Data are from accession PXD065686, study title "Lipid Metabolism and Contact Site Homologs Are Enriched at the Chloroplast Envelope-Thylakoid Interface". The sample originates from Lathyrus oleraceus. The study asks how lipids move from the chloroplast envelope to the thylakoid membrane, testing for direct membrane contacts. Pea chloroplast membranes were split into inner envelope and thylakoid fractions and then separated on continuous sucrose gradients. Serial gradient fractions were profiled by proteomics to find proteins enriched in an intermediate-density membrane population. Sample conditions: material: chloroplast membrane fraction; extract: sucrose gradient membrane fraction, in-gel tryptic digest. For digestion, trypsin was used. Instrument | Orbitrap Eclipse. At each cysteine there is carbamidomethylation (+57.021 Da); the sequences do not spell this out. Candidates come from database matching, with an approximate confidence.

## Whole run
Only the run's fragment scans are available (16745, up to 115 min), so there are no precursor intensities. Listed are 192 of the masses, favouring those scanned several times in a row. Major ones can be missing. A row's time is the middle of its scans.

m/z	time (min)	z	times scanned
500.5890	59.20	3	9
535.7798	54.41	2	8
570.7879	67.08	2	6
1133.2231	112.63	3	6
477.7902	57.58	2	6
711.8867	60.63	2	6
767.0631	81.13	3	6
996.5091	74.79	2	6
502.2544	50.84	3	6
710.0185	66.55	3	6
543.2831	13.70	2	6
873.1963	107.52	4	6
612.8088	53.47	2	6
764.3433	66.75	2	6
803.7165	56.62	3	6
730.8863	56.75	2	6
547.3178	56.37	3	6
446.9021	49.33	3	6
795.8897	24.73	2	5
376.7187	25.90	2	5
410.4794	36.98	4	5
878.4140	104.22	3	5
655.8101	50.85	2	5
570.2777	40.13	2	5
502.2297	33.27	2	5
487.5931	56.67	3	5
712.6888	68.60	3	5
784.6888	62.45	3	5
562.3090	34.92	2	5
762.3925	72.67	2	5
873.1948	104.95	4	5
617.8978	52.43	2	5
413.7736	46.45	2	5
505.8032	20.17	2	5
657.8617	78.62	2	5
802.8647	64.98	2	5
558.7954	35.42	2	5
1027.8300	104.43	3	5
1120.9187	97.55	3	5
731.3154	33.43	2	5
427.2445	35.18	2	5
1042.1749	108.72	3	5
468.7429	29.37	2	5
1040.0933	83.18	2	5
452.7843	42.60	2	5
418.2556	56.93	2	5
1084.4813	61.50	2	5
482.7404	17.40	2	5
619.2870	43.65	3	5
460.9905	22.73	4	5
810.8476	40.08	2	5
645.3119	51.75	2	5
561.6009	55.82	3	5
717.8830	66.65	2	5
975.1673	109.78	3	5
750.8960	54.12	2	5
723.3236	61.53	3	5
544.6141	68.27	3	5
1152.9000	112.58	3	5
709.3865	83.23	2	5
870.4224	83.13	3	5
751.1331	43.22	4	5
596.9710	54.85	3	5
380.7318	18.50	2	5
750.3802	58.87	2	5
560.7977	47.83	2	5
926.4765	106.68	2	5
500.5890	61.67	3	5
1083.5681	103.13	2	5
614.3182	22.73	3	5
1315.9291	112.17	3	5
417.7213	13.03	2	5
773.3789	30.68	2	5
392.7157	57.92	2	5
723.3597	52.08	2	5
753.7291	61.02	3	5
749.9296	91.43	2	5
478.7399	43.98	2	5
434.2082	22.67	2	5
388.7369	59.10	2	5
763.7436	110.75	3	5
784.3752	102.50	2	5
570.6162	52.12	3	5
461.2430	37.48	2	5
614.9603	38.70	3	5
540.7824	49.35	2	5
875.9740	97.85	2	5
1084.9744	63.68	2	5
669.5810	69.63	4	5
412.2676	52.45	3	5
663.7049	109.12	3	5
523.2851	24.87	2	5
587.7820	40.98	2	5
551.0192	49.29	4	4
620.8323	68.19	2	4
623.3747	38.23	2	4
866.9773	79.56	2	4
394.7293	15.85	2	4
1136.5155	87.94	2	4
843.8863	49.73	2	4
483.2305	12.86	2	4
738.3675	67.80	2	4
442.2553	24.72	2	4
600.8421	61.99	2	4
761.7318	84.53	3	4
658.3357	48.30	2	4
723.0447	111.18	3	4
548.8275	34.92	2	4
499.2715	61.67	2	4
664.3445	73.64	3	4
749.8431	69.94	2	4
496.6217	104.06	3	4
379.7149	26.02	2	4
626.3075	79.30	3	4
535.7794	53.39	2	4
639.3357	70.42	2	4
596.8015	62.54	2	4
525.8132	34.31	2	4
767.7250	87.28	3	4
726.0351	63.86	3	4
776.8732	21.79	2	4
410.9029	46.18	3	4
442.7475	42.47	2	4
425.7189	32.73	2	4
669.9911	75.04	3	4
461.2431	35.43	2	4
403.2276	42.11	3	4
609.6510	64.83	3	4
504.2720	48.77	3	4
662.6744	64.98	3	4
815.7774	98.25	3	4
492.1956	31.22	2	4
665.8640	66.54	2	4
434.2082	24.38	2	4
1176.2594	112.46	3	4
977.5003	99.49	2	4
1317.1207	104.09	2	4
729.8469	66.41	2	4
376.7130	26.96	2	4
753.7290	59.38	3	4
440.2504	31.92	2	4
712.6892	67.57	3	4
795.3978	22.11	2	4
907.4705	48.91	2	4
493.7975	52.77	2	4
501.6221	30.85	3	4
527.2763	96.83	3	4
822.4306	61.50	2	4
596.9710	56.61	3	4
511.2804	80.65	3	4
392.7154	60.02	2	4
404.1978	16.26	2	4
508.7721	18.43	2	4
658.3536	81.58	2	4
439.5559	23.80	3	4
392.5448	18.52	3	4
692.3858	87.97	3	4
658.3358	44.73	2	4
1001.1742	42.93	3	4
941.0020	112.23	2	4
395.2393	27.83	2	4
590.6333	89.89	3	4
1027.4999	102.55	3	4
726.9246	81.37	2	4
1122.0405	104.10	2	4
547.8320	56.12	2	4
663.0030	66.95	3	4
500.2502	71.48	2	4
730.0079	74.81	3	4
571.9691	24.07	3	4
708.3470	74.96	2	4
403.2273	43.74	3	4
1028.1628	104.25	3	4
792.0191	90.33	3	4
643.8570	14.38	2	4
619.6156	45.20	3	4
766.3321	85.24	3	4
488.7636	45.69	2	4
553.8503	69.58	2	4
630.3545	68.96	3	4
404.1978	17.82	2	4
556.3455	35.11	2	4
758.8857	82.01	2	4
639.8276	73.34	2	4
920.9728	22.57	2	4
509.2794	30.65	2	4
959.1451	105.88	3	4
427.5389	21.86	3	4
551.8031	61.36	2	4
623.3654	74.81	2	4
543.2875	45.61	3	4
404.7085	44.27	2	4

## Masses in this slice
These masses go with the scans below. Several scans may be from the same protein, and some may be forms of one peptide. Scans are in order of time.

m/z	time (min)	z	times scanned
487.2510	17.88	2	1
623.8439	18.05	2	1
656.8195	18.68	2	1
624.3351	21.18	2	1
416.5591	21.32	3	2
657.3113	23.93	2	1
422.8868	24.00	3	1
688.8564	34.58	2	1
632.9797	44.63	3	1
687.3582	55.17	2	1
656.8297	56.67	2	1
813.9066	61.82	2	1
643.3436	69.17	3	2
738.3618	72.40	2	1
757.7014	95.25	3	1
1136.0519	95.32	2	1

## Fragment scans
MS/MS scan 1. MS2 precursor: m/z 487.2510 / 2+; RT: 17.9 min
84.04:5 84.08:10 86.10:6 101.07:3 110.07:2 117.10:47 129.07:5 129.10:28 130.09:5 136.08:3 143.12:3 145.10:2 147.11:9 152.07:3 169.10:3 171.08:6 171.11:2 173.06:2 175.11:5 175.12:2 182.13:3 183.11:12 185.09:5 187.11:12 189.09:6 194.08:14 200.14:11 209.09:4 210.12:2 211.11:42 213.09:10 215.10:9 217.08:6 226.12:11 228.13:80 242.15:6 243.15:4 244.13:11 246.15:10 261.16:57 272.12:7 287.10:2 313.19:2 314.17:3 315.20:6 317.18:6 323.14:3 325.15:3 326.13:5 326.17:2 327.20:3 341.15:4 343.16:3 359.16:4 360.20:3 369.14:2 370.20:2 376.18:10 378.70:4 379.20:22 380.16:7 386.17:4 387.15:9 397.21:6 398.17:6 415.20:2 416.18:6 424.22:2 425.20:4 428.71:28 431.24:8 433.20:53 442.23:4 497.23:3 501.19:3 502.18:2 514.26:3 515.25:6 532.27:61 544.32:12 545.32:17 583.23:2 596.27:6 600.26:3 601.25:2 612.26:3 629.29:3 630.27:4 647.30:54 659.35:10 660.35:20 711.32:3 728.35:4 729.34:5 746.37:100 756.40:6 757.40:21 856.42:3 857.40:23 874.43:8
Interpreted peaks: 147.11 y1 +K; 261.16 y2 +N; 376.18 y3 +D; 433.20 y4 +G; 532.27 y5 +V; 647.30 y6 +D; 746.37 y7 +V; 874.43 y8 +Q; 228.13 b2 +VQ; 327.20 b3 +V; 442.23 b4 +D; 129.10 y1-H2O; 130.09 y1-NH3; 243.15 y2-H2O; 244.13 y2-NH3; 359.16 y3-NH3; 415.20 y4-H2O; 416.18 y4-NH3; 514.26 y5-H2O; 515.25 y5-NH3; 629.29 y6-H2O; 630.27 y6-NH3; 728.35 y7-H2O; 729.34 y7-NH3; 856.42 y8-H2O; 857.40 y8-NH3; 428.71 y8-H2O 2+; 210.12 b2-H2O; 211.11 b2-NH3; 424.22 b4-H2O; 425.20 b4-NH3; 200.14 a2; 173.06 internal GD; 187.11 internal VD-CO; 215.10 internal VD; 272.12 internal DVG; 287.10 internal GDN; 314.17 internal VDV; 343.16 internal QVD; 386.17 internal VGDN; 387.15 internal DVGD; 84.04 imm. Q-NH3; 84.08 imm. K-NH3; 101.07 imm. Q
Proposed peptide: VQVDVGDNK, 99%
Likely also present: TDPDLANAR, charge 2, m/z 486.74; its peaks: 175.12 y1; 217.08 b2; 360.20 y3; 431.24 y4; 544.32 y5; 659.35 y6; 756.40 y7

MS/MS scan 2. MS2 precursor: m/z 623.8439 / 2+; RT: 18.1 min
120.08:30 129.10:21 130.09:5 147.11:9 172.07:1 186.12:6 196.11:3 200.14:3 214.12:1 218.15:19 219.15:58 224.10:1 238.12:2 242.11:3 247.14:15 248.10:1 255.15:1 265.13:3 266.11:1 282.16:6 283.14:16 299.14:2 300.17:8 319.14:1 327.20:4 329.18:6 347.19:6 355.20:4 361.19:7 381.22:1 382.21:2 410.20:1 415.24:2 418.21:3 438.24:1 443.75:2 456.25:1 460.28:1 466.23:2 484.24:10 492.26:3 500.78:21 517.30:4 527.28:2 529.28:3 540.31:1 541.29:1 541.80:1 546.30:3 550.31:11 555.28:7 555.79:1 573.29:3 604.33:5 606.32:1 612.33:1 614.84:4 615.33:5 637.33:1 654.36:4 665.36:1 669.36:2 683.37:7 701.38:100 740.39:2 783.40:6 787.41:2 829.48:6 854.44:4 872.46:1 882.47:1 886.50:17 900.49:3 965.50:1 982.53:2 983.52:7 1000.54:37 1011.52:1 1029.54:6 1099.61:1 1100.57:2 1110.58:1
Interpreted peaks: 147.11 y1 +K; 218.15 y2 +A; 347.19 y3 +E; 460.28 y4 +I; 517.30 y5 +G; 604.33 y6 +S; 701.38 y7 +P; 829.48 y8 +K; 415.24 y8 2+; 886.50 y9 +G; 443.75 y9 2+; 1000.54 y10 +N; 500.78 y10 2+; 1099.61 y11 +V; 550.31 y11 2+; 247.14 b2 +FV; 361.19 b3 +N; 418.21 b4 +G; 546.30 b5 +K; 787.41 b8 +PSG; 900.49 b9 +I; 1029.54 b10 +E; 1100.57 b11 +A; 129.10 y1-H2O; 130.09 y1-NH3; 200.14 y2-H2O; 329.18 y3-H2O; 683.37 y7-H2O; 982.53 y10-H2O; 983.52 y10-NH3; 492.26 y10-NH3 2+; 529.28 b5-NH3; 1011.52 b10-H2O; 219.15 a2; 614.84 prec-H2O 2+; 615.33 prec-NH3 2+; 172.07 internal NG; 186.12 internal GK; 214.12 internal VN; 224.10 internal PSG-H2O; 242.11 internal PSG; 300.17 internal NGK; 355.20 internal PSGI; 484.24 internal PSGIE; 555.28 internal PSGIEA; 120.08 imm. F
Proposed peptide: FVNGKPSGIEAK, 99%

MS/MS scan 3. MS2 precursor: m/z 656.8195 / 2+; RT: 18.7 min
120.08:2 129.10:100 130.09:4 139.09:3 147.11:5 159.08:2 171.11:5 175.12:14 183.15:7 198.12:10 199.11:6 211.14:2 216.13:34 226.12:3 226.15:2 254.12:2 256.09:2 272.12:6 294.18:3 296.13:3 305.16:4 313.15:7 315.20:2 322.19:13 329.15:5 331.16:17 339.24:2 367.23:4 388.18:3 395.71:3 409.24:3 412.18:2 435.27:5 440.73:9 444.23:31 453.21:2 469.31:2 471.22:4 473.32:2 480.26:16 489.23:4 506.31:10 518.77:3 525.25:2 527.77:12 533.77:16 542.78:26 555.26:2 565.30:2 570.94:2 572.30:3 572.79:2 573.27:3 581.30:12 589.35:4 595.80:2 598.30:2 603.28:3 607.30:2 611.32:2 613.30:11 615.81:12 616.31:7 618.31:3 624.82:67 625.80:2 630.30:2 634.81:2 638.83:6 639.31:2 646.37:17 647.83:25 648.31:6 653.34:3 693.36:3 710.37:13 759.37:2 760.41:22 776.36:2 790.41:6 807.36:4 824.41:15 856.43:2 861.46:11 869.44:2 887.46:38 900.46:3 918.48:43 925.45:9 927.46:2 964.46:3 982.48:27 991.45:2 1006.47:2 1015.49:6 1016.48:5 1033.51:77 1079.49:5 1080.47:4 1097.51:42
Interpreted peaks: 175.12 y1 +R; 322.19 y2 +F; 435.27 y3 +I; 506.31 y4 +A; 653.34 y5 +M(ox); 710.37 y6 +G; 824.41 y7 +N; 925.45 y8 +T; 982.48 y9 +G; 1097.51 y10 +D; 613.30 y11 2+ +K; 216.13 b2 +SK; 331.16 b3 +D; 388.18 b4 +G; 489.23 b5 +T; 603.28 b6 +N; 991.45 b10; 305.16 y2-NH3; 589.35 y5-CH4SO; 646.37 y6-CH4SO; 760.41 y7-CH4SO; 861.46 y8-CH4SO; 918.48 y9-CH4SO; 964.46 y9-H2O; 1033.51 y10-CH4SO; 1079.49 y10-H2O; 1080.47 y10-NH3; 581.30 y11-CH4SO 2+; 198.12 b2-H2O; 199.11 b2-NH3; 313.15 b3-H2O; 471.22 b5-H2O; 927.46 b10-CH4SO; 624.82 prec-CH4SO 2+; 648.31 prec-NH3 2+; 120.08 imm. F
Proposed peptide: SKDGTNGM(ox)AIFR, 99%

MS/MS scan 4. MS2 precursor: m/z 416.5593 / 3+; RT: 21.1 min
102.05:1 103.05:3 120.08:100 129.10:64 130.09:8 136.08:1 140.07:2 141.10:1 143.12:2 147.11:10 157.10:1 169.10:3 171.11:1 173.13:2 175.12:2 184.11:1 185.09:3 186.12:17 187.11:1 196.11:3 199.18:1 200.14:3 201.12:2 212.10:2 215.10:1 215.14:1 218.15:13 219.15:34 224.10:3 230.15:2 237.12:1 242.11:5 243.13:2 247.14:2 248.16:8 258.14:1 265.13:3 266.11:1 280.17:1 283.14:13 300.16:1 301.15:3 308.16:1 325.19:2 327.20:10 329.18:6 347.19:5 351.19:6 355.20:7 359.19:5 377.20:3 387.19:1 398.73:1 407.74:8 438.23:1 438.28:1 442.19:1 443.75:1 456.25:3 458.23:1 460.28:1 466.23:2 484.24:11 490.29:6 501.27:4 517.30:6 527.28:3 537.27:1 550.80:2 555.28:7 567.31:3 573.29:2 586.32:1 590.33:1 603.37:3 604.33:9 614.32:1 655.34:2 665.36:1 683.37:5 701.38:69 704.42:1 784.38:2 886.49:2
Against scan 2, the neutral mass is about 0.98 Da heavier. Recurring here: scan 2's y2, y3, y4, y5, y6, y7, y9 and y9 2+. Moved by the same mass, divided by the ion's charge: scan 2's y10 2+ to 501.27, y11 2+ to 550.80.
Interpreted peaks: 147.11 y1 +K; 218.15 y2 +A; 347.19 y3 +E; 460.28 y4 +I; 517.30 y5 +G; 604.33 y6 +S; 701.38 y7 +P; 351.19 y7 2+; 886.49 y9 +GK; 443.75 y9 2+; 501.27 y10 2+ +N(deam); 550.80 y11 2+ +V; 247.14 b2 +FV; 129.10 y1-H2O; 130.09 y1-NH3; 200.14 y2-H2O; 201.12 y2-NH3; 329.18 y3-H2O; 586.32 y6-H2O; 683.37 y7-H2O; 219.15 a2; 143.12 internal GI-CO; 157.10 internal PS-CO; 171.11 internal GI; 185.09 internal PS; 186.12 internal GK; 187.11 internal VN(deam)-CO; 215.10 internal VN(deam); 215.14 internal IE-CO; 224.10 internal PSG-H2O; 242.11 internal PSG; 243.13 internal IE; 258.14 internal SGI; 300.16 internal GIE; 301.15 internal N(deam)GK; 355.20 internal PSGI; 387.19 internal SGIE; 484.24 internal PSGIE; 555.28 internal PSGIEA; 102.05 imm. E; 120.08 imm. F
Proposed peptide: FVN(deam)GKPSGIEAK, 99%

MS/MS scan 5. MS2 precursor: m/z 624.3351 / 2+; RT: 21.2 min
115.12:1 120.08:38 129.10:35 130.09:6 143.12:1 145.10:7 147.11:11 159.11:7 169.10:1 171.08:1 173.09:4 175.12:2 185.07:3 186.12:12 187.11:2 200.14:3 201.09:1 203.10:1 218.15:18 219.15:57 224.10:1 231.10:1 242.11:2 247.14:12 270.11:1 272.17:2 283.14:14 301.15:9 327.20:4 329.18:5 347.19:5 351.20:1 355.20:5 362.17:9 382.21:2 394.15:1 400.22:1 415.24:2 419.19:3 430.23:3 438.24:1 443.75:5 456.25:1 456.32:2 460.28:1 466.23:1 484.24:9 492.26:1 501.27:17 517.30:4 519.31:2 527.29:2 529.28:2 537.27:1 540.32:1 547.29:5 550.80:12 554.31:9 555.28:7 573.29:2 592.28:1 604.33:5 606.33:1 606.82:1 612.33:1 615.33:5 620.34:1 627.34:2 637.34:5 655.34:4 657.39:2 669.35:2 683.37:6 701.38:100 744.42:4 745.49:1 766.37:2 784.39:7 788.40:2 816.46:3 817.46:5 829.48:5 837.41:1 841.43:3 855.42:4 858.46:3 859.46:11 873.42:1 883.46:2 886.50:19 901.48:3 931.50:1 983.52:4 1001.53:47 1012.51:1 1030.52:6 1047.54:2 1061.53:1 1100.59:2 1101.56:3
The same neutral mass as scan 4, in a different charge state and at about the same time. Recurring here: scan 4's y5, y6, y7, y7 2+, y9, y9 2+, y10 2+ and y11 2+.
Interpreted peaks: 147.11 y1 +K; 218.15 y2 +A; 347.19 y3 +E; 460.28 y4 +I; 517.30 y5 +G; 604.33 y6 +S; 701.38 y7 +P; 351.20 y7 2+; 829.48 y8 +K; 415.24 y8 2+; 886.50 y9 +G; 443.75 y9 2+; 1001.53 y10 +N(deam); 501.27 y10 2+; 1100.59 y11 +V; 550.80 y11 2+; 247.14 b2 +FV; 362.17 b3 +N(deam); 419.19 b4 +G; 547.29 b5 +K; 788.40 b8 +PSG; 901.48 b9 +I; 1030.52 b10 +E; 1101.56 b11 +A; 129.10 y1-H2O; 130.09 y1-NH3; 200.14 y2-H2O; 329.18 y3-H2O; 683.37 y7-H2O; 983.52 y10-H2O; 492.26 y10-H2O 2+; 529.28 b5-H2O; 1012.51 b10-H2O; 219.15 a2; 615.33 prec-H2O 2+; 173.09 internal EA-CO; 186.12 internal GK; 201.09 internal EA; 224.10 internal PSG-H2O; 242.11 internal PSG; 301.15 internal N(deam)GK; 355.20 internal PSGI; 400.22 internal VN(deam)GK; 484.24 internal PSGIE; 555.28 internal PSGIEA; 120.08 imm. F
Proposed peptide: FVN(deam)GKPSGIEAK, 99%

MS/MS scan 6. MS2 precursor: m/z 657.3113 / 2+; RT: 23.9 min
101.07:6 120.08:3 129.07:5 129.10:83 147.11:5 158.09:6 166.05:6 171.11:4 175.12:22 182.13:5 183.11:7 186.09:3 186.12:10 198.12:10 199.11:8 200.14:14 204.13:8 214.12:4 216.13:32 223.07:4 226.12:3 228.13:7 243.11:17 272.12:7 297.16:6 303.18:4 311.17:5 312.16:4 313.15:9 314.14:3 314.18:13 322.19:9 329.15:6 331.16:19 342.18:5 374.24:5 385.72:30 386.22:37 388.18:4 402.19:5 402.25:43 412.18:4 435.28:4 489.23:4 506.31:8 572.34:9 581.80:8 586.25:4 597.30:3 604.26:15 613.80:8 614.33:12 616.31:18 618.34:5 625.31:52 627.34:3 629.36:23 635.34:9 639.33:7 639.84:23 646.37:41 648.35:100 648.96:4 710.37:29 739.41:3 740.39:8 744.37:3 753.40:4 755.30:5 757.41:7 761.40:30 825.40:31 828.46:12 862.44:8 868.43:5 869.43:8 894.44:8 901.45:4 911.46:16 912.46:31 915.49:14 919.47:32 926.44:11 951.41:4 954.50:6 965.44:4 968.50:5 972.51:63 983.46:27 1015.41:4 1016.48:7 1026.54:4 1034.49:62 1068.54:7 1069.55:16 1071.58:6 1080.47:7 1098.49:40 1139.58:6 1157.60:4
Relative to scan 3, the neutral mass is about 0.98 Da heavier. Recurring here: scan 3's b3, b4, b5, y1, y2, y3, y4 and y6. Moved by the same mass: scan 3's b6 to 604.26, y7 to 825.40, y8 to 926.44, y9 to 983.46, y10 to 1098.49.
Interpreted peaks: 175.12 y1 +R; 322.19 y2 +F; 435.28 y3 +I; 506.31 y4 +A; 710.37 y6 +GM(ox); 825.40 y7 +N(deam); 926.44 y8 +T; 983.46 y9 +G; 1098.49 y10 +D; 613.80 y11 2+ +K; 216.13 b2 +SK; 331.16 b3 +D; 388.18 b4 +G; 489.23 b5 +T; 604.26 b6 +N(deam); 158.09 y1-NH3; 646.37 y6-CH4SO; 761.40 y7-CH4SO; 862.44 y8-CH4SO; 919.47 y9-CH4SO; 965.44 y9-H2O; 1034.49 y10-CH4SO; 1080.47 y10-H2O; 581.80 y11-CH4SO 2+; 198.12 b2-H2O; 199.11 b2-NH3; 313.15 b3-H2O; 586.25 b6-H2O; 625.31 prec-CH4SO 2+; 120.08 imm. F
Proposed peptide: SKDGTN(deam)GM(ox)AIFR, 99%

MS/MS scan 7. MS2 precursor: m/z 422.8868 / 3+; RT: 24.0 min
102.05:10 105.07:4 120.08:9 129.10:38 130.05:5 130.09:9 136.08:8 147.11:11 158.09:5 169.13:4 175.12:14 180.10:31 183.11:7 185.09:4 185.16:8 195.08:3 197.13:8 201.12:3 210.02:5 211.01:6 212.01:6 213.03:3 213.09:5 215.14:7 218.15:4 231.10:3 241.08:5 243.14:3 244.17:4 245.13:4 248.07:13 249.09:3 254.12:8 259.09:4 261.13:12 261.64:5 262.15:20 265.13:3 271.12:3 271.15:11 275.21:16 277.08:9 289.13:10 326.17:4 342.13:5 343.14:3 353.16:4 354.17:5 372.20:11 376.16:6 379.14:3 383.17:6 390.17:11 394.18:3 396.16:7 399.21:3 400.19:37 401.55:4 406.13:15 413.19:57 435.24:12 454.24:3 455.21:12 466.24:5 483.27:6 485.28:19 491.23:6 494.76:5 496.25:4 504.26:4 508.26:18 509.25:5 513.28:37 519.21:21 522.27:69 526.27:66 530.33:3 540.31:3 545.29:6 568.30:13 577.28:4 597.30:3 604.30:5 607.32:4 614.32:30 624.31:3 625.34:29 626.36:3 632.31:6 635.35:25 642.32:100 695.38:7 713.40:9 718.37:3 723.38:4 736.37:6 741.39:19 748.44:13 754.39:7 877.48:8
Interpreted peaks: 147.11 y1 +K; 275.21 y2 +K; 435.24 y3 +C; 522.27 y4 +S; 261.64 y4 2+; 635.35 y5 +I; 748.44 y6 +L; 877.48 y7 +E; 577.28 y9 2+ +M(ox)E; 261.13 b2 +LM(ox); 390.17 b3 +E; 519.21 b4 +E; 129.10 y1-H2O; 130.09 y1-NH3; 504.26 y4-H2O; 494.76 y8-H2O 2+; 545.29 y9-CH4SO 2+; 197.13 b2-CH4SO; 326.17 b3-CH4SO; 455.21 b4-CH4SO; 568.30 b5-CH4SO; 401.55 prec-CH4SO 3+; 376.16 internal SCK; 406.13 internal M(ox)EE; 102.05 imm. E
Proposed peptide: LM(ox)EELISCKK, 99%

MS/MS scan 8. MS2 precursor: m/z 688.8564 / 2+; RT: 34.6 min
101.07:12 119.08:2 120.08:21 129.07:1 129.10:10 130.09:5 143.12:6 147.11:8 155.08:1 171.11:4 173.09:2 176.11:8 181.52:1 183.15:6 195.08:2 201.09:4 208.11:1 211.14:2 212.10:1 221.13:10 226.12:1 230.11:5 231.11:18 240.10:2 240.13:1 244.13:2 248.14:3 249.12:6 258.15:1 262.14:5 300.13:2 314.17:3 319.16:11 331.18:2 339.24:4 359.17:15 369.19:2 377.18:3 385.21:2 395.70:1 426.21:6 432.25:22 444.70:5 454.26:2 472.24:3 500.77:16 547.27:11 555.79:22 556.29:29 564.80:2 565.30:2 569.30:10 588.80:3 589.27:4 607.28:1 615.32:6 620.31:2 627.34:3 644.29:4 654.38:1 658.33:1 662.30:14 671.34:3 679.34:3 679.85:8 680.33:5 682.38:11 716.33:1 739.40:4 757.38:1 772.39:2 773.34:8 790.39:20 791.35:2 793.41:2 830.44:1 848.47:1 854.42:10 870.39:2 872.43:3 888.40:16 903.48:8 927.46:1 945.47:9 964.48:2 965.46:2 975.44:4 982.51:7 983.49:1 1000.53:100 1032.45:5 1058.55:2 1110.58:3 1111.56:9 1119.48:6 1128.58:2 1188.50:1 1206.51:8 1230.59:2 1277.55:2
Interpreted peaks: 147.11 y1 +K; 262.14 y2 +D; 319.16 y3 +G; 432.25 y4 +I; 547.27 y5 +D; 662.30 y6 +D; 790.39 y7 +K; 395.70 y7 2+; 903.48 y8 +I; 1000.53 y9 +P; 500.77 y9 2+; 1128.58 y10 +Q; 564.80 y10 2+; 615.32 y11 2+ +T; 249.12 b2 +FT; 377.18 b3 +Q; 830.44 b7; 945.47 b8 +D; 1058.55 b9 +I; 1230.59 b11 +GD; 129.10 y1-H2O; 130.09 y1-NH3; 244.13 y2-H2O; 644.29 y6-H2O; 772.39 y7-H2O; 982.51 y9-H2O; 1110.58 y10-H2O; 1111.56 y10-NH3; 555.79 y10-H2O 2+; 556.29 y10-NH3 2+; 231.11 b2-H2O; 359.17 b3-H2O; 927.46 b8-H2O; 607.28 b11-NH3 2+; 221.13 a2; 679.85 prec-H2O 2+; 143.12 internal IG-CO; 171.11 internal IG; 183.15 internal PI-CO; 211.14 internal PI; 212.10 internal TQ-H2O; 226.12 internal QP; 230.11 internal TQ; 339.24 internal PIK; 454.26 internal PIKD; 472.24 internal IKDD; 569.30 internal PIKDD; 682.38 internal PIKDDI; 101.07 imm. Q; 120.08 imm. F
Proposed peptide: FTQPIKDDIGDK, 99%

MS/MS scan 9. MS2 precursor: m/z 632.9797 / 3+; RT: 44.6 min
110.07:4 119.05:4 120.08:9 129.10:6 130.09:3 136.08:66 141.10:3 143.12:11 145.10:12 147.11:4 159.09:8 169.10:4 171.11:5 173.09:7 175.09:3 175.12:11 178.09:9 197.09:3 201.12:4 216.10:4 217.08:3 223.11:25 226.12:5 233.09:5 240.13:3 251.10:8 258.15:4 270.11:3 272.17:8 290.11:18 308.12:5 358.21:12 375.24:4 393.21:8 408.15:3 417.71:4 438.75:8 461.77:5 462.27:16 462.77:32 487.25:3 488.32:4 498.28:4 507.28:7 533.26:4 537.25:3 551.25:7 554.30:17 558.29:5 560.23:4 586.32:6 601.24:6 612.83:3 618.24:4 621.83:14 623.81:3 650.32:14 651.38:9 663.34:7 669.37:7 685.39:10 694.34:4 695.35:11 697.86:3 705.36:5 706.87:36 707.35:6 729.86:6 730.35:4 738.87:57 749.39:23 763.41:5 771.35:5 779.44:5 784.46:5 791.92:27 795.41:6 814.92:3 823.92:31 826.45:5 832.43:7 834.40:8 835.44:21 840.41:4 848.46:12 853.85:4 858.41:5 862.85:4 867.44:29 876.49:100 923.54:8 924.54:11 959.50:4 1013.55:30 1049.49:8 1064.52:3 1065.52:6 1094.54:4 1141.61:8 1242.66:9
Interpreted peaks: 175.12 y1 +R; 375.24 y3 +TV; 488.32 y4 +I; 651.38 y5 +Y; 779.44 y6 +Q; 876.49 y7 +P; 438.75 y7 2+; 1013.55 y8 +H; 507.28 y8 2+; 1141.61 y9 +Q; 1242.66 y10 +T; 621.83 y10 2+; 695.35 y11 2+ +M(ox); 738.87 y12 2+ +S; 795.41 y13 2+ +I; 823.92 y14 2+ +G; 867.44 y15 2+ +S; 251.10 b2 +YS; 308.12 b3 +G; 358.21 y3-NH3; 498.28 y8-H2O 2+; 612.83 y10-H2O 2+; 706.87 y12-CH4SO 2+; 729.86 y12-H2O 2+; 730.35 y12-NH3 2+; 763.41 y13-CH4SO 2+; 791.92 y14-CH4SO 2+; 814.92 y14-H2O 2+; 835.44 y15-CH4SO 2+; 233.09 b2-H2O; 290.11 b3-H2O; 223.11 a2; 143.12 internal GI-CO; 171.11 internal GI; 201.12 internal IS; 226.12 internal PQ; 240.13 internal SGI-H2O; 258.15 internal SGI; 110.07 imm. H; 136.08 imm. Y
Proposed peptide: YSGISM(ox)TQHPQYITVR, 99%

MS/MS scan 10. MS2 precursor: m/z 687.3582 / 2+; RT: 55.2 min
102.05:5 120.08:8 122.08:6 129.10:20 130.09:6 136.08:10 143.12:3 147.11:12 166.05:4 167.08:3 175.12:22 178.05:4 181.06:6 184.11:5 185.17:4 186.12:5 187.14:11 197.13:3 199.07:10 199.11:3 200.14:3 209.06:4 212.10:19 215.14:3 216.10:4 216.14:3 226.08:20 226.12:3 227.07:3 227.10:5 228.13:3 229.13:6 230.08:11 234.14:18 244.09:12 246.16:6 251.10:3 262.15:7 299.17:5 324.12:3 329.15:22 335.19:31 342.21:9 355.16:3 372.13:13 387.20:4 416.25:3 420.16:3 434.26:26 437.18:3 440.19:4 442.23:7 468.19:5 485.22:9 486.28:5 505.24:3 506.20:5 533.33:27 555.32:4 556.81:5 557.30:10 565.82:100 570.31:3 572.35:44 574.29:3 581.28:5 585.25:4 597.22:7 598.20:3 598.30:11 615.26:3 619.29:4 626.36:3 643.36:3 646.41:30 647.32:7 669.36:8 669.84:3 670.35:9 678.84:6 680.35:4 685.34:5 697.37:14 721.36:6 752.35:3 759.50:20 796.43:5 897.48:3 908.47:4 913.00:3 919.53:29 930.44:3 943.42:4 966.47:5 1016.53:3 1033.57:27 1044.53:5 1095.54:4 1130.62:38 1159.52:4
Interpreted peaks: 147.11 y1 +K; 234.14 y2 +S; 335.19 y3 +T; 434.26 y4 +V; 533.33 y5 +V; 646.41 y6 +L; 759.50 y7 +L; 919.53 y8 +C; 1033.57 y9 +N; 1130.62 y10 +P; 565.82 y10 2+; 244.09 b2 +EN; 129.10 y1-H2O; 130.09 y1-NH3; 216.14 y2-H2O; 416.25 y4-H2O; 556.81 y10-H2O 2+; 557.30 y10-NH3 2+; 226.08 b2-H2O; 227.07 b2-NH3; 324.12 b3-NH3; 437.18 b4-H2O; 598.20 b5-NH3; 102.05 a1; 216.10 a2; 678.84 prec-NH3 2+; 184.11 internal NP-CO; 212.10 internal NP; 372.13 internal PNC; 485.22 internal PNCL; 598.30 internal PNCLL; 697.37 internal PNCLLV
Proposed peptide: ENPNCLLVVTSK, 99%

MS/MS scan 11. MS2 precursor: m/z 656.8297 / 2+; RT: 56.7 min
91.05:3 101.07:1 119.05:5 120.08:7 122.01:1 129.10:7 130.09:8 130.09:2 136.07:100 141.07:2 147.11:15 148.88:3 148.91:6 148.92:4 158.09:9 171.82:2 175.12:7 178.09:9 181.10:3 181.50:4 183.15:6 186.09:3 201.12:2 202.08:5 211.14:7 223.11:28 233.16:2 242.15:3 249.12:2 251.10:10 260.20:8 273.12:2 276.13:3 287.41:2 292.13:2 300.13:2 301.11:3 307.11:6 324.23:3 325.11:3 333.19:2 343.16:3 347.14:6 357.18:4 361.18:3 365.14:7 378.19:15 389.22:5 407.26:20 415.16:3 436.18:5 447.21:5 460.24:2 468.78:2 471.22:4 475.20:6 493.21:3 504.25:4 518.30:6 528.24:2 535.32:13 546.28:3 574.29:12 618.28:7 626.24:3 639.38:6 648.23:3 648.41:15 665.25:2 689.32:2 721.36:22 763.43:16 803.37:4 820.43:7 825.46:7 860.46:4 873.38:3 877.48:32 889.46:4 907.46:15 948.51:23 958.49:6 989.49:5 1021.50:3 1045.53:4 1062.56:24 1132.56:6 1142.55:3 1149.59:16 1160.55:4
Interpreted peaks: 147.11 y1 +K; 260.20 y2 +I; 407.26 y3 +F; 535.32 y4 +Q; 648.41 y5 +L; 763.43 y6 +D; 877.48 y7 +N; 948.51 y8 +A; 1062.56 y9 +N; 1149.59 y10 +S; 251.10 b2 +YS; 365.14 b3 +N; 436.18 b4 +A; 665.25 b6 +ND; 129.10 y1-H2O; 130.09 y1-NH3; 518.30 y4-NH3; 1045.53 y9-NH3; 1132.56 y10-NH3; 347.14 b3-H2O; 648.23 b6-NH3; 223.11 a2; 158.09 internal NA-CO; 186.09 internal NA; 202.08 internal SN; 242.15 internal LQ; 273.12 internal SNA; 276.13 internal QF; 300.13 internal NAN; 301.11 internal AND; 343.16 internal NDL; 357.18 internal DLQ; 389.22 internal LQF; 471.22 internal NDLQ; 504.25 internal DLQF; 101.07 imm. Q; 120.08 imm. F; 136.07 imm. Y
Proposed peptide: YSNANDLQFIK, 99%

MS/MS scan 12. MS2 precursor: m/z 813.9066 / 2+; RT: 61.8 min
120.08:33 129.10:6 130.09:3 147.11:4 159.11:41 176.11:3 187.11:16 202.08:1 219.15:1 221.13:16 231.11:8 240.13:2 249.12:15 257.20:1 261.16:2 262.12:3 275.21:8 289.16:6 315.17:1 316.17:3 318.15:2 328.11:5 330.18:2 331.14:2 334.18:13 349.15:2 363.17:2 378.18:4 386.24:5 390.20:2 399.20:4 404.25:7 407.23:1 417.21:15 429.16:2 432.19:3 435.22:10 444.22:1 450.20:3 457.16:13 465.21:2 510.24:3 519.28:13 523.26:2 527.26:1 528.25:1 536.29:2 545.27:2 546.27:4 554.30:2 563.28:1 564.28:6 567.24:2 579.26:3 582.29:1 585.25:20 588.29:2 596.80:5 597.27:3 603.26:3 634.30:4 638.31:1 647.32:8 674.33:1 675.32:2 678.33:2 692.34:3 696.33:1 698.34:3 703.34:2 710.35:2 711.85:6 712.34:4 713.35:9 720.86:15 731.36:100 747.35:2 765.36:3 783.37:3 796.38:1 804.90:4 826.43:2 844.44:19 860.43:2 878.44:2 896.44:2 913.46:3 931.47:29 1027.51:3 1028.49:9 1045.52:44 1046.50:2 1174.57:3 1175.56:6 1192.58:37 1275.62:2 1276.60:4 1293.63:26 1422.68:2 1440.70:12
Interpreted peaks: 147.11 y1 +K; 275.21 y2 +K; 404.25 y3 +E; 519.28 y4 +D; 634.30 y5 +D; 731.36 y6 +P; 844.44 y7 +L; 931.47 y8 +S; 1045.52 y9 +N; 523.26 y9 2+; 1192.58 y10 +F; 596.80 y10 2+; 1293.63 y11 +T; 647.32 y11 2+; 1440.70 y12 +F; 720.86 y12 2+; 187.11 b2 +SV; 334.18 b3 +F; 435.22 b4 +T; 582.29 b5 +F; 696.33 b6 +N; 783.37 b7 +S; 129.10 y1-H2O; 130.09 y1-NH3; 257.20 y2-H2O; 386.24 y3-H2O; 713.35 y6-H2O; 826.43 y7-H2O; 913.46 y8-H2O; 1027.51 y9-H2O; 1028.49 y9-NH3; 1174.57 y10-H2O; 1175.56 y10-NH3; 588.29 y10-NH3 2+; 1275.62 y11-H2O; 1276.60 y11-NH3; 638.31 y11-H2O 2+; 1422.68 y12-H2O; 711.85 y12-H2O 2+; 712.34 y12-NH3 2+; 316.17 b3-H2O; 417.21 b4-H2O; 564.28 b5-H2O; 678.33 b6-H2O; 765.36 b7-H2O; 878.44 b8-H2O; 159.11 a2; 407.23 a4; 554.30 a5; 804.90 prec-H2O 2+; 202.08 internal NS; 221.13 internal FT-CO; 231.11 internal FT-H2O; 249.12 internal FT; 262.12 internal FN; 315.17 internal NSL; 328.11 internal PDD; 331.14 internal FNS-H2O; 349.15 internal FNS; 363.17 internal TFN; 450.20 internal TFNS; 457.16 internal PDDE; 510.24 internal FTFN; 585.25 internal PDDEK; 120.08 imm. F
Proposed peptide: SVFTFNSLPDDEKK, 99%

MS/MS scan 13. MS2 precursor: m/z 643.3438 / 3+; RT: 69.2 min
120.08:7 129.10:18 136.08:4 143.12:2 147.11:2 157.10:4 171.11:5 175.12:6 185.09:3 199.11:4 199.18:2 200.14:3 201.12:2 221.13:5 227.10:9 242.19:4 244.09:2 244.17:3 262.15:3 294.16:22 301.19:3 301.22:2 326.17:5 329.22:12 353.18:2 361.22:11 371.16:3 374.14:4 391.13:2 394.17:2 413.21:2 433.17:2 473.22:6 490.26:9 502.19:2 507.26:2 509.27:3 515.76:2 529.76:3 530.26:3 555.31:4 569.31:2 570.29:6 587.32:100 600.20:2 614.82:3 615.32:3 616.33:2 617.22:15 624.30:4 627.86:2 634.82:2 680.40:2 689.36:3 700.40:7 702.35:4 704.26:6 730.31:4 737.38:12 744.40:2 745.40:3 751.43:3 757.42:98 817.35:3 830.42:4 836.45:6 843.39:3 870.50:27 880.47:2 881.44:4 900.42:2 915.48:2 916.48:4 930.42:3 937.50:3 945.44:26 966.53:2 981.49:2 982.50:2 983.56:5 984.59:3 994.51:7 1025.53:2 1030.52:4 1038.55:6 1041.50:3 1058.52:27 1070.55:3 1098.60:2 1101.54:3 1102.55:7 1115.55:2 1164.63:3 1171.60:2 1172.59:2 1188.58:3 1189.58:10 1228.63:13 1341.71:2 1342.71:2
Interpreted peaks: 175.12 y1 +R; 262.15 y2 +S; 361.22 y3 +V; 490.26 y4 +E; 587.32 y5 +P; 294.16 y5 2+; 700.40 y6 +L; 757.42 y7 +G; 870.50 y8 +I; 242.19 b2 +KI; 329.22 b3 +S; 555.31 b5 +PE; 702.35 b6 +M(ox); 830.42 b7 +Q; 945.44 b8 +D; 473.22 b8 2+; 1058.52 b9 +L; 529.76 b9 2+; 1171.60 b10 +I; 1228.63 b11 +G; 614.82 b11 2+; 1341.71 b12 +L; 569.31 y5-H2O; 570.29 y5-NH3; 881.44 b8-CH4SO; 994.51 b9-CH4SO; 1041.50 b9-NH3; 1164.63 b11-CH4SO; 301.22 a3; 1030.52 a9; 143.12 internal IG-CO; 157.10 internal SP-CO; 171.11 internal IG; 185.09 internal SP; 199.11 internal PE-CO; 201.12 internal IS; 227.10 internal PE; 244.09 internal QD; 326.17 internal PEV; 374.14 internal PEM(ox); 391.13 internal M(ox)QD; 502.19 internal PEM(ox)Q; 617.22 internal PEM(ox)QD; 730.31 internal PEM(ox)QDL; 530.26 b9 2+ 13C; 615.32 b11 2+ 13C; 1342.71 b12 13C
Proposed peptide: KISPEM(ox)QDLIGLPEVSR, 99%

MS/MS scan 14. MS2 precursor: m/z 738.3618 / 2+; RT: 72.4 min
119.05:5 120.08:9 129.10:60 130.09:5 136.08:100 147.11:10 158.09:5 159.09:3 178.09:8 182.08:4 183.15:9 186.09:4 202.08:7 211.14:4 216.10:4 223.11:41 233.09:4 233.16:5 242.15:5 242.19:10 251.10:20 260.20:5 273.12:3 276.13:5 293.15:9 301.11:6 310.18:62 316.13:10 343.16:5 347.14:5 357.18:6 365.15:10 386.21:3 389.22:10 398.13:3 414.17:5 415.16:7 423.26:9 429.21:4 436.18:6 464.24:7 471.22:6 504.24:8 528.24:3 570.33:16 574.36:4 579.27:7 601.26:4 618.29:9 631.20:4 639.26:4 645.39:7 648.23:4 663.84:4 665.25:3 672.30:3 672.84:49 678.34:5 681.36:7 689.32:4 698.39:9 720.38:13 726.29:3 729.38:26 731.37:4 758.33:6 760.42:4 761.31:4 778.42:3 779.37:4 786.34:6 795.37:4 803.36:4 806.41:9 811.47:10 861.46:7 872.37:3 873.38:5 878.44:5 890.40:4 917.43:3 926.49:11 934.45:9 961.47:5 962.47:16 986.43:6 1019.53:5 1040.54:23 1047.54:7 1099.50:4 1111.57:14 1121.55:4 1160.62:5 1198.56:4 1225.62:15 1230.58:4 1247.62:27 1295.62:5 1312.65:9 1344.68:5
Against scan 11, the neutral mass is about 163.06 Da heavier. Shared peaks include scan 11's b2, b3, b4 and b6. Shifted by that mass: that scan's y1 to 310.18 (y2 here), y2 to 423.26 (y3 here), y3 to 570.33 (y4 here), y4 to 698.39 (y5 here), y5 to 811.47 (y6 here).
Interpreted peaks: 182.08 y1 +Y; 310.18 y2 +K; 423.26 y3 +I; 570.33 y4 +F; 698.39 y5 +Q; 811.47 y6 +L; 926.49 y7 +D; 1040.54 y8 +N; 1111.57 y9 +A; 1225.62 y10 +N; 1312.65 y11 +S; 251.10 b2 +YS; 365.15 b3 +N; 436.18 b4 +A; 665.25 b6 +ND; 293.15 y2-NH3; 681.36 y5-NH3; 1295.62 y11-NH3; 233.09 b2-H2O; 347.14 b3-H2O; 648.23 b6-NH3; 761.31 b7-NH3; 223.11 a2; 158.09 internal NA-CO; 186.09 internal NA; 202.08 internal SN; 242.15 internal LQ; 242.19 internal IK; 273.12 internal SNA; 276.13 internal QF; 301.11 internal AND; 343.16 internal NDL; 357.18 internal DLQ; 389.22 internal LQF; 471.22 internal NDLQ; 504.24 internal DLQF; 120.08 imm. F; 136.08 imm. Y
Proposed peptide: YSNANDLQFIKY, 99%

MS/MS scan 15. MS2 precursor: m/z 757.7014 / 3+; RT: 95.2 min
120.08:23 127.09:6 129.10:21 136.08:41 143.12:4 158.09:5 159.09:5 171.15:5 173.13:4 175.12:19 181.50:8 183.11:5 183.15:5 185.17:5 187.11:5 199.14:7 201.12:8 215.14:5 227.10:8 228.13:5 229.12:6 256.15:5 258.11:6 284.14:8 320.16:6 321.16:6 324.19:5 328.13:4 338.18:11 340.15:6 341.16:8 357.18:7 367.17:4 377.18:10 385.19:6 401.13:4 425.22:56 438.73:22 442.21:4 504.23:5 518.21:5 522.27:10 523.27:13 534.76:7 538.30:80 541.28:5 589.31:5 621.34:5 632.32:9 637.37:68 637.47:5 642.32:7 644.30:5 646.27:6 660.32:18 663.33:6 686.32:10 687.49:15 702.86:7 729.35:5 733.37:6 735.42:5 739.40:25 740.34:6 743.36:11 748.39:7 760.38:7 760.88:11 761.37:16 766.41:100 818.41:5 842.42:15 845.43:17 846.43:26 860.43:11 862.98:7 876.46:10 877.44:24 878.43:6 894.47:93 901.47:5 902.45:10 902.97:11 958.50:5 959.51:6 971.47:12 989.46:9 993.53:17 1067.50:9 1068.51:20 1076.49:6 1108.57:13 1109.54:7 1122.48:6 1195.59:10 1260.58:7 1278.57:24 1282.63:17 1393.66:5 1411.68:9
Interpreted peaks: 175.12 y1 +R; 338.18 y2 +Y; 425.22 y3 +S; 538.30 y4 +I; 637.37 y5 +V; 766.41 y6 +E; 894.47 y7 +Q; 993.53 y8 +V; 1108.57 y9 +D; 1195.59 y10 +S; 1282.63 y11 +S; 1411.68 y12 +E; 320.16 b3 +GVY; 377.18 b4 +G; 660.32 b6 +PW; 761.37 b7 +T; 860.43 b8 +V; 1278.57 b12; 158.09 y1-NH3; 321.16 y2-NH3; 876.46 y7-H2O; 877.44 y7-NH3; 438.73 y7-H2O 2+; 1393.66 y12-H2O; 743.36 b7-H2O; 842.42 b8-H2O; 971.47 b9-H2O; 129.10 a2; 632.32 a6; 173.13 internal TV-CO; 183.11 internal TV-H2O; 201.12 internal TV; 228.13 internal VQ; 229.12 internal VE; 256.15 internal PW-CO; 258.11 internal QE; 284.14 internal PW; 341.16 internal GPW; 357.18 internal VQE; 385.19 internal PWT; 442.21 internal GPWT; 136.08 imm. Y; 159.09 imm. W
Proposed peptide: GVYGPWTVESSDVQEVISYR, 99%

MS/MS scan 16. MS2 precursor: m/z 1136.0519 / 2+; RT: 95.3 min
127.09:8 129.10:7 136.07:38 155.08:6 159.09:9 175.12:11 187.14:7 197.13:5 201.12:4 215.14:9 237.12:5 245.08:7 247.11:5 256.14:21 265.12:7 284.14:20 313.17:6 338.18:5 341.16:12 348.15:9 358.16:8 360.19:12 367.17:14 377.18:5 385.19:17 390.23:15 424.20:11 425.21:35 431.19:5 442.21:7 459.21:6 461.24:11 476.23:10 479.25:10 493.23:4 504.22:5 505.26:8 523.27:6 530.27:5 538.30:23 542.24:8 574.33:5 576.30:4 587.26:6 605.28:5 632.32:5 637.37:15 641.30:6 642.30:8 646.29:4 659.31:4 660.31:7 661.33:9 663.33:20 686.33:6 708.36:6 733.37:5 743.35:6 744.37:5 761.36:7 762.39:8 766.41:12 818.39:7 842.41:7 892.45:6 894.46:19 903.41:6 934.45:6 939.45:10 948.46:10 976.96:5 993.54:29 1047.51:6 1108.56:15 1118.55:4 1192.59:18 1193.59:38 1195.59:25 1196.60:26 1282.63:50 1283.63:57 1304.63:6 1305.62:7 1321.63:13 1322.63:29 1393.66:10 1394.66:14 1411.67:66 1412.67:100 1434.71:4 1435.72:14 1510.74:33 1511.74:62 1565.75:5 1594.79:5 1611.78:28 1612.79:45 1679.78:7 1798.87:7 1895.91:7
The same neutral mass as scan 15, at another charge and at about the same time. Shared peaks include that scan's y5, y6, y7, y8, y9, y10, y11 and y12.
Interpreted peaks: 175.12 y1 +R; 338.18 y2 +Y; 425.21 y3 +S; 538.30 y4 +I; 637.37 y5 +V; 766.41 y6 +E; 894.46 y7 +Q; 993.54 y8 +V; 1108.56 y9 +D; 1195.59 y10 +S; 1282.63 y11 +S; 1411.67 y12 +E; 1510.74 y13 +V; 1611.78 y14 +T; 377.18 b4; 660.31 b6 +PW; 761.36 b7 +T; 1393.66 y12-H2O; 939.45 y16-NH3 2+; 642.30 b6-H2O; 743.35 b7-H2O; 842.41 b8-H2O; 129.10 a2; 632.32 a6; 733.37 a7; 341.16 internal GPW; 367.17 internal PWT-H2O; 385.19 internal PWT; 442.21 internal GPWT; 504.22 internal YGPW; 136.07 imm. Y; 159.09 imm. W; 1196.60 y10 13C; 1283.63 y11 13C; 1394.66 y12-H2O 13C; 1412.67 y12 13C; 1612.79 y14 13C
Proposed peptide: GVYGPWTVESSDVQEVISYR, 99%
Likely also present: LTYTLDEIEGPFEVSADGSVK, charge 2, m/z 1135.56; its peaks: 215.14 b2; 390.23 y4; 479.25 b4; 505.26 y5; 576.30 y6; 663.33 y7; 762.39 y8; 1192.59 y12; 1321.63 y13; 1434.71 y14

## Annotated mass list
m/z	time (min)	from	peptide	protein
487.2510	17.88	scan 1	VQVDVGDNK	Iron-sulfur cluster biosynthesis family protein (A0A9D4Y1R8)
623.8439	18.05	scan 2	FVNGKPSGIEAK	Photosystem II reaction center Psb28 protein (A0A9D5A4L6)
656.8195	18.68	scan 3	SKDGTNGM(ox)AIFR	Photosystem II reaction center Psb28 protein (A0A9D5A4L6)
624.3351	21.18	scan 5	FVN(deam)GKPSGIEAK	Photosystem II reaction center Psb28 protein (A0A9D5A4L6)
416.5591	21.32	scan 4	FVN(deam)GKPSGIEAK	Photosystem II reaction center Psb28 protein (A0A9D5A4L6)
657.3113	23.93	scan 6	SKDGTN(deam)GM(ox)AIFR	Photosystem II reaction center Psb28 protein (A0A9D5A4L6)
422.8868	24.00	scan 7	LM(ox)EELISCKK	SRP54-type proteins GTP-binding domain-containing protein (A0A9D5ARC7)
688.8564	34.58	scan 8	FTQPIKDDIGDK	Uncharacterized protein (A0A9D5A9F7)
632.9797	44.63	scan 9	YSGISM(ox)TQHPQYITVR	7-hydroxymethyl chlorophyll a reductase, chloroplastic (A0A9D4W8Y7)
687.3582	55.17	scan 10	ENPNCLLVVTSK	Embryogenesis-associated protein emb8 (A0A9D4VTU9)
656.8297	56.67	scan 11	YSNANDLQFIK	Photosystem II reaction center Psb28 protein (A0A9D5A4L6)
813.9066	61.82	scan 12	SVFTFNSLPDDEKK	Uncharacterized protein (A0A9D5A9F7)
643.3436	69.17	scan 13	KISPEM(ox)QDLIGLPEVSR	DM2 domain-containing protein (A0A9D5AYQ2)
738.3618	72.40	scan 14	YSNANDLQFIKY	Photosystem II reaction center Psb28 protein (A0A9D5A4L6)
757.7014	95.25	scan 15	GVYGPWTVESSDVQEVISYR	Uncharacterized protein (A0A9D5A9F7)
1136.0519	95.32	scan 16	GVYGPWTVESSDVQEVISYR	Uncharacterized protein (A0A9D5A9F7)

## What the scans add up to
- Scans 2, 3, 4, 5, 6, 11 and 14: 4 peptides of Photosystem II reaction center Psb28 protein (KIW84_061754, A0A9D5A4L6). These scans cover residues 94-105, 142-153 and 172-183 of its 183 residues.
- Scans 8, 12, 15 and 16: 3 peptides of Uncharacterized protein (KIW84_065278, A0A9D5A9F7). These scans cover residues 67-86 and 252-277 of its 290 residues.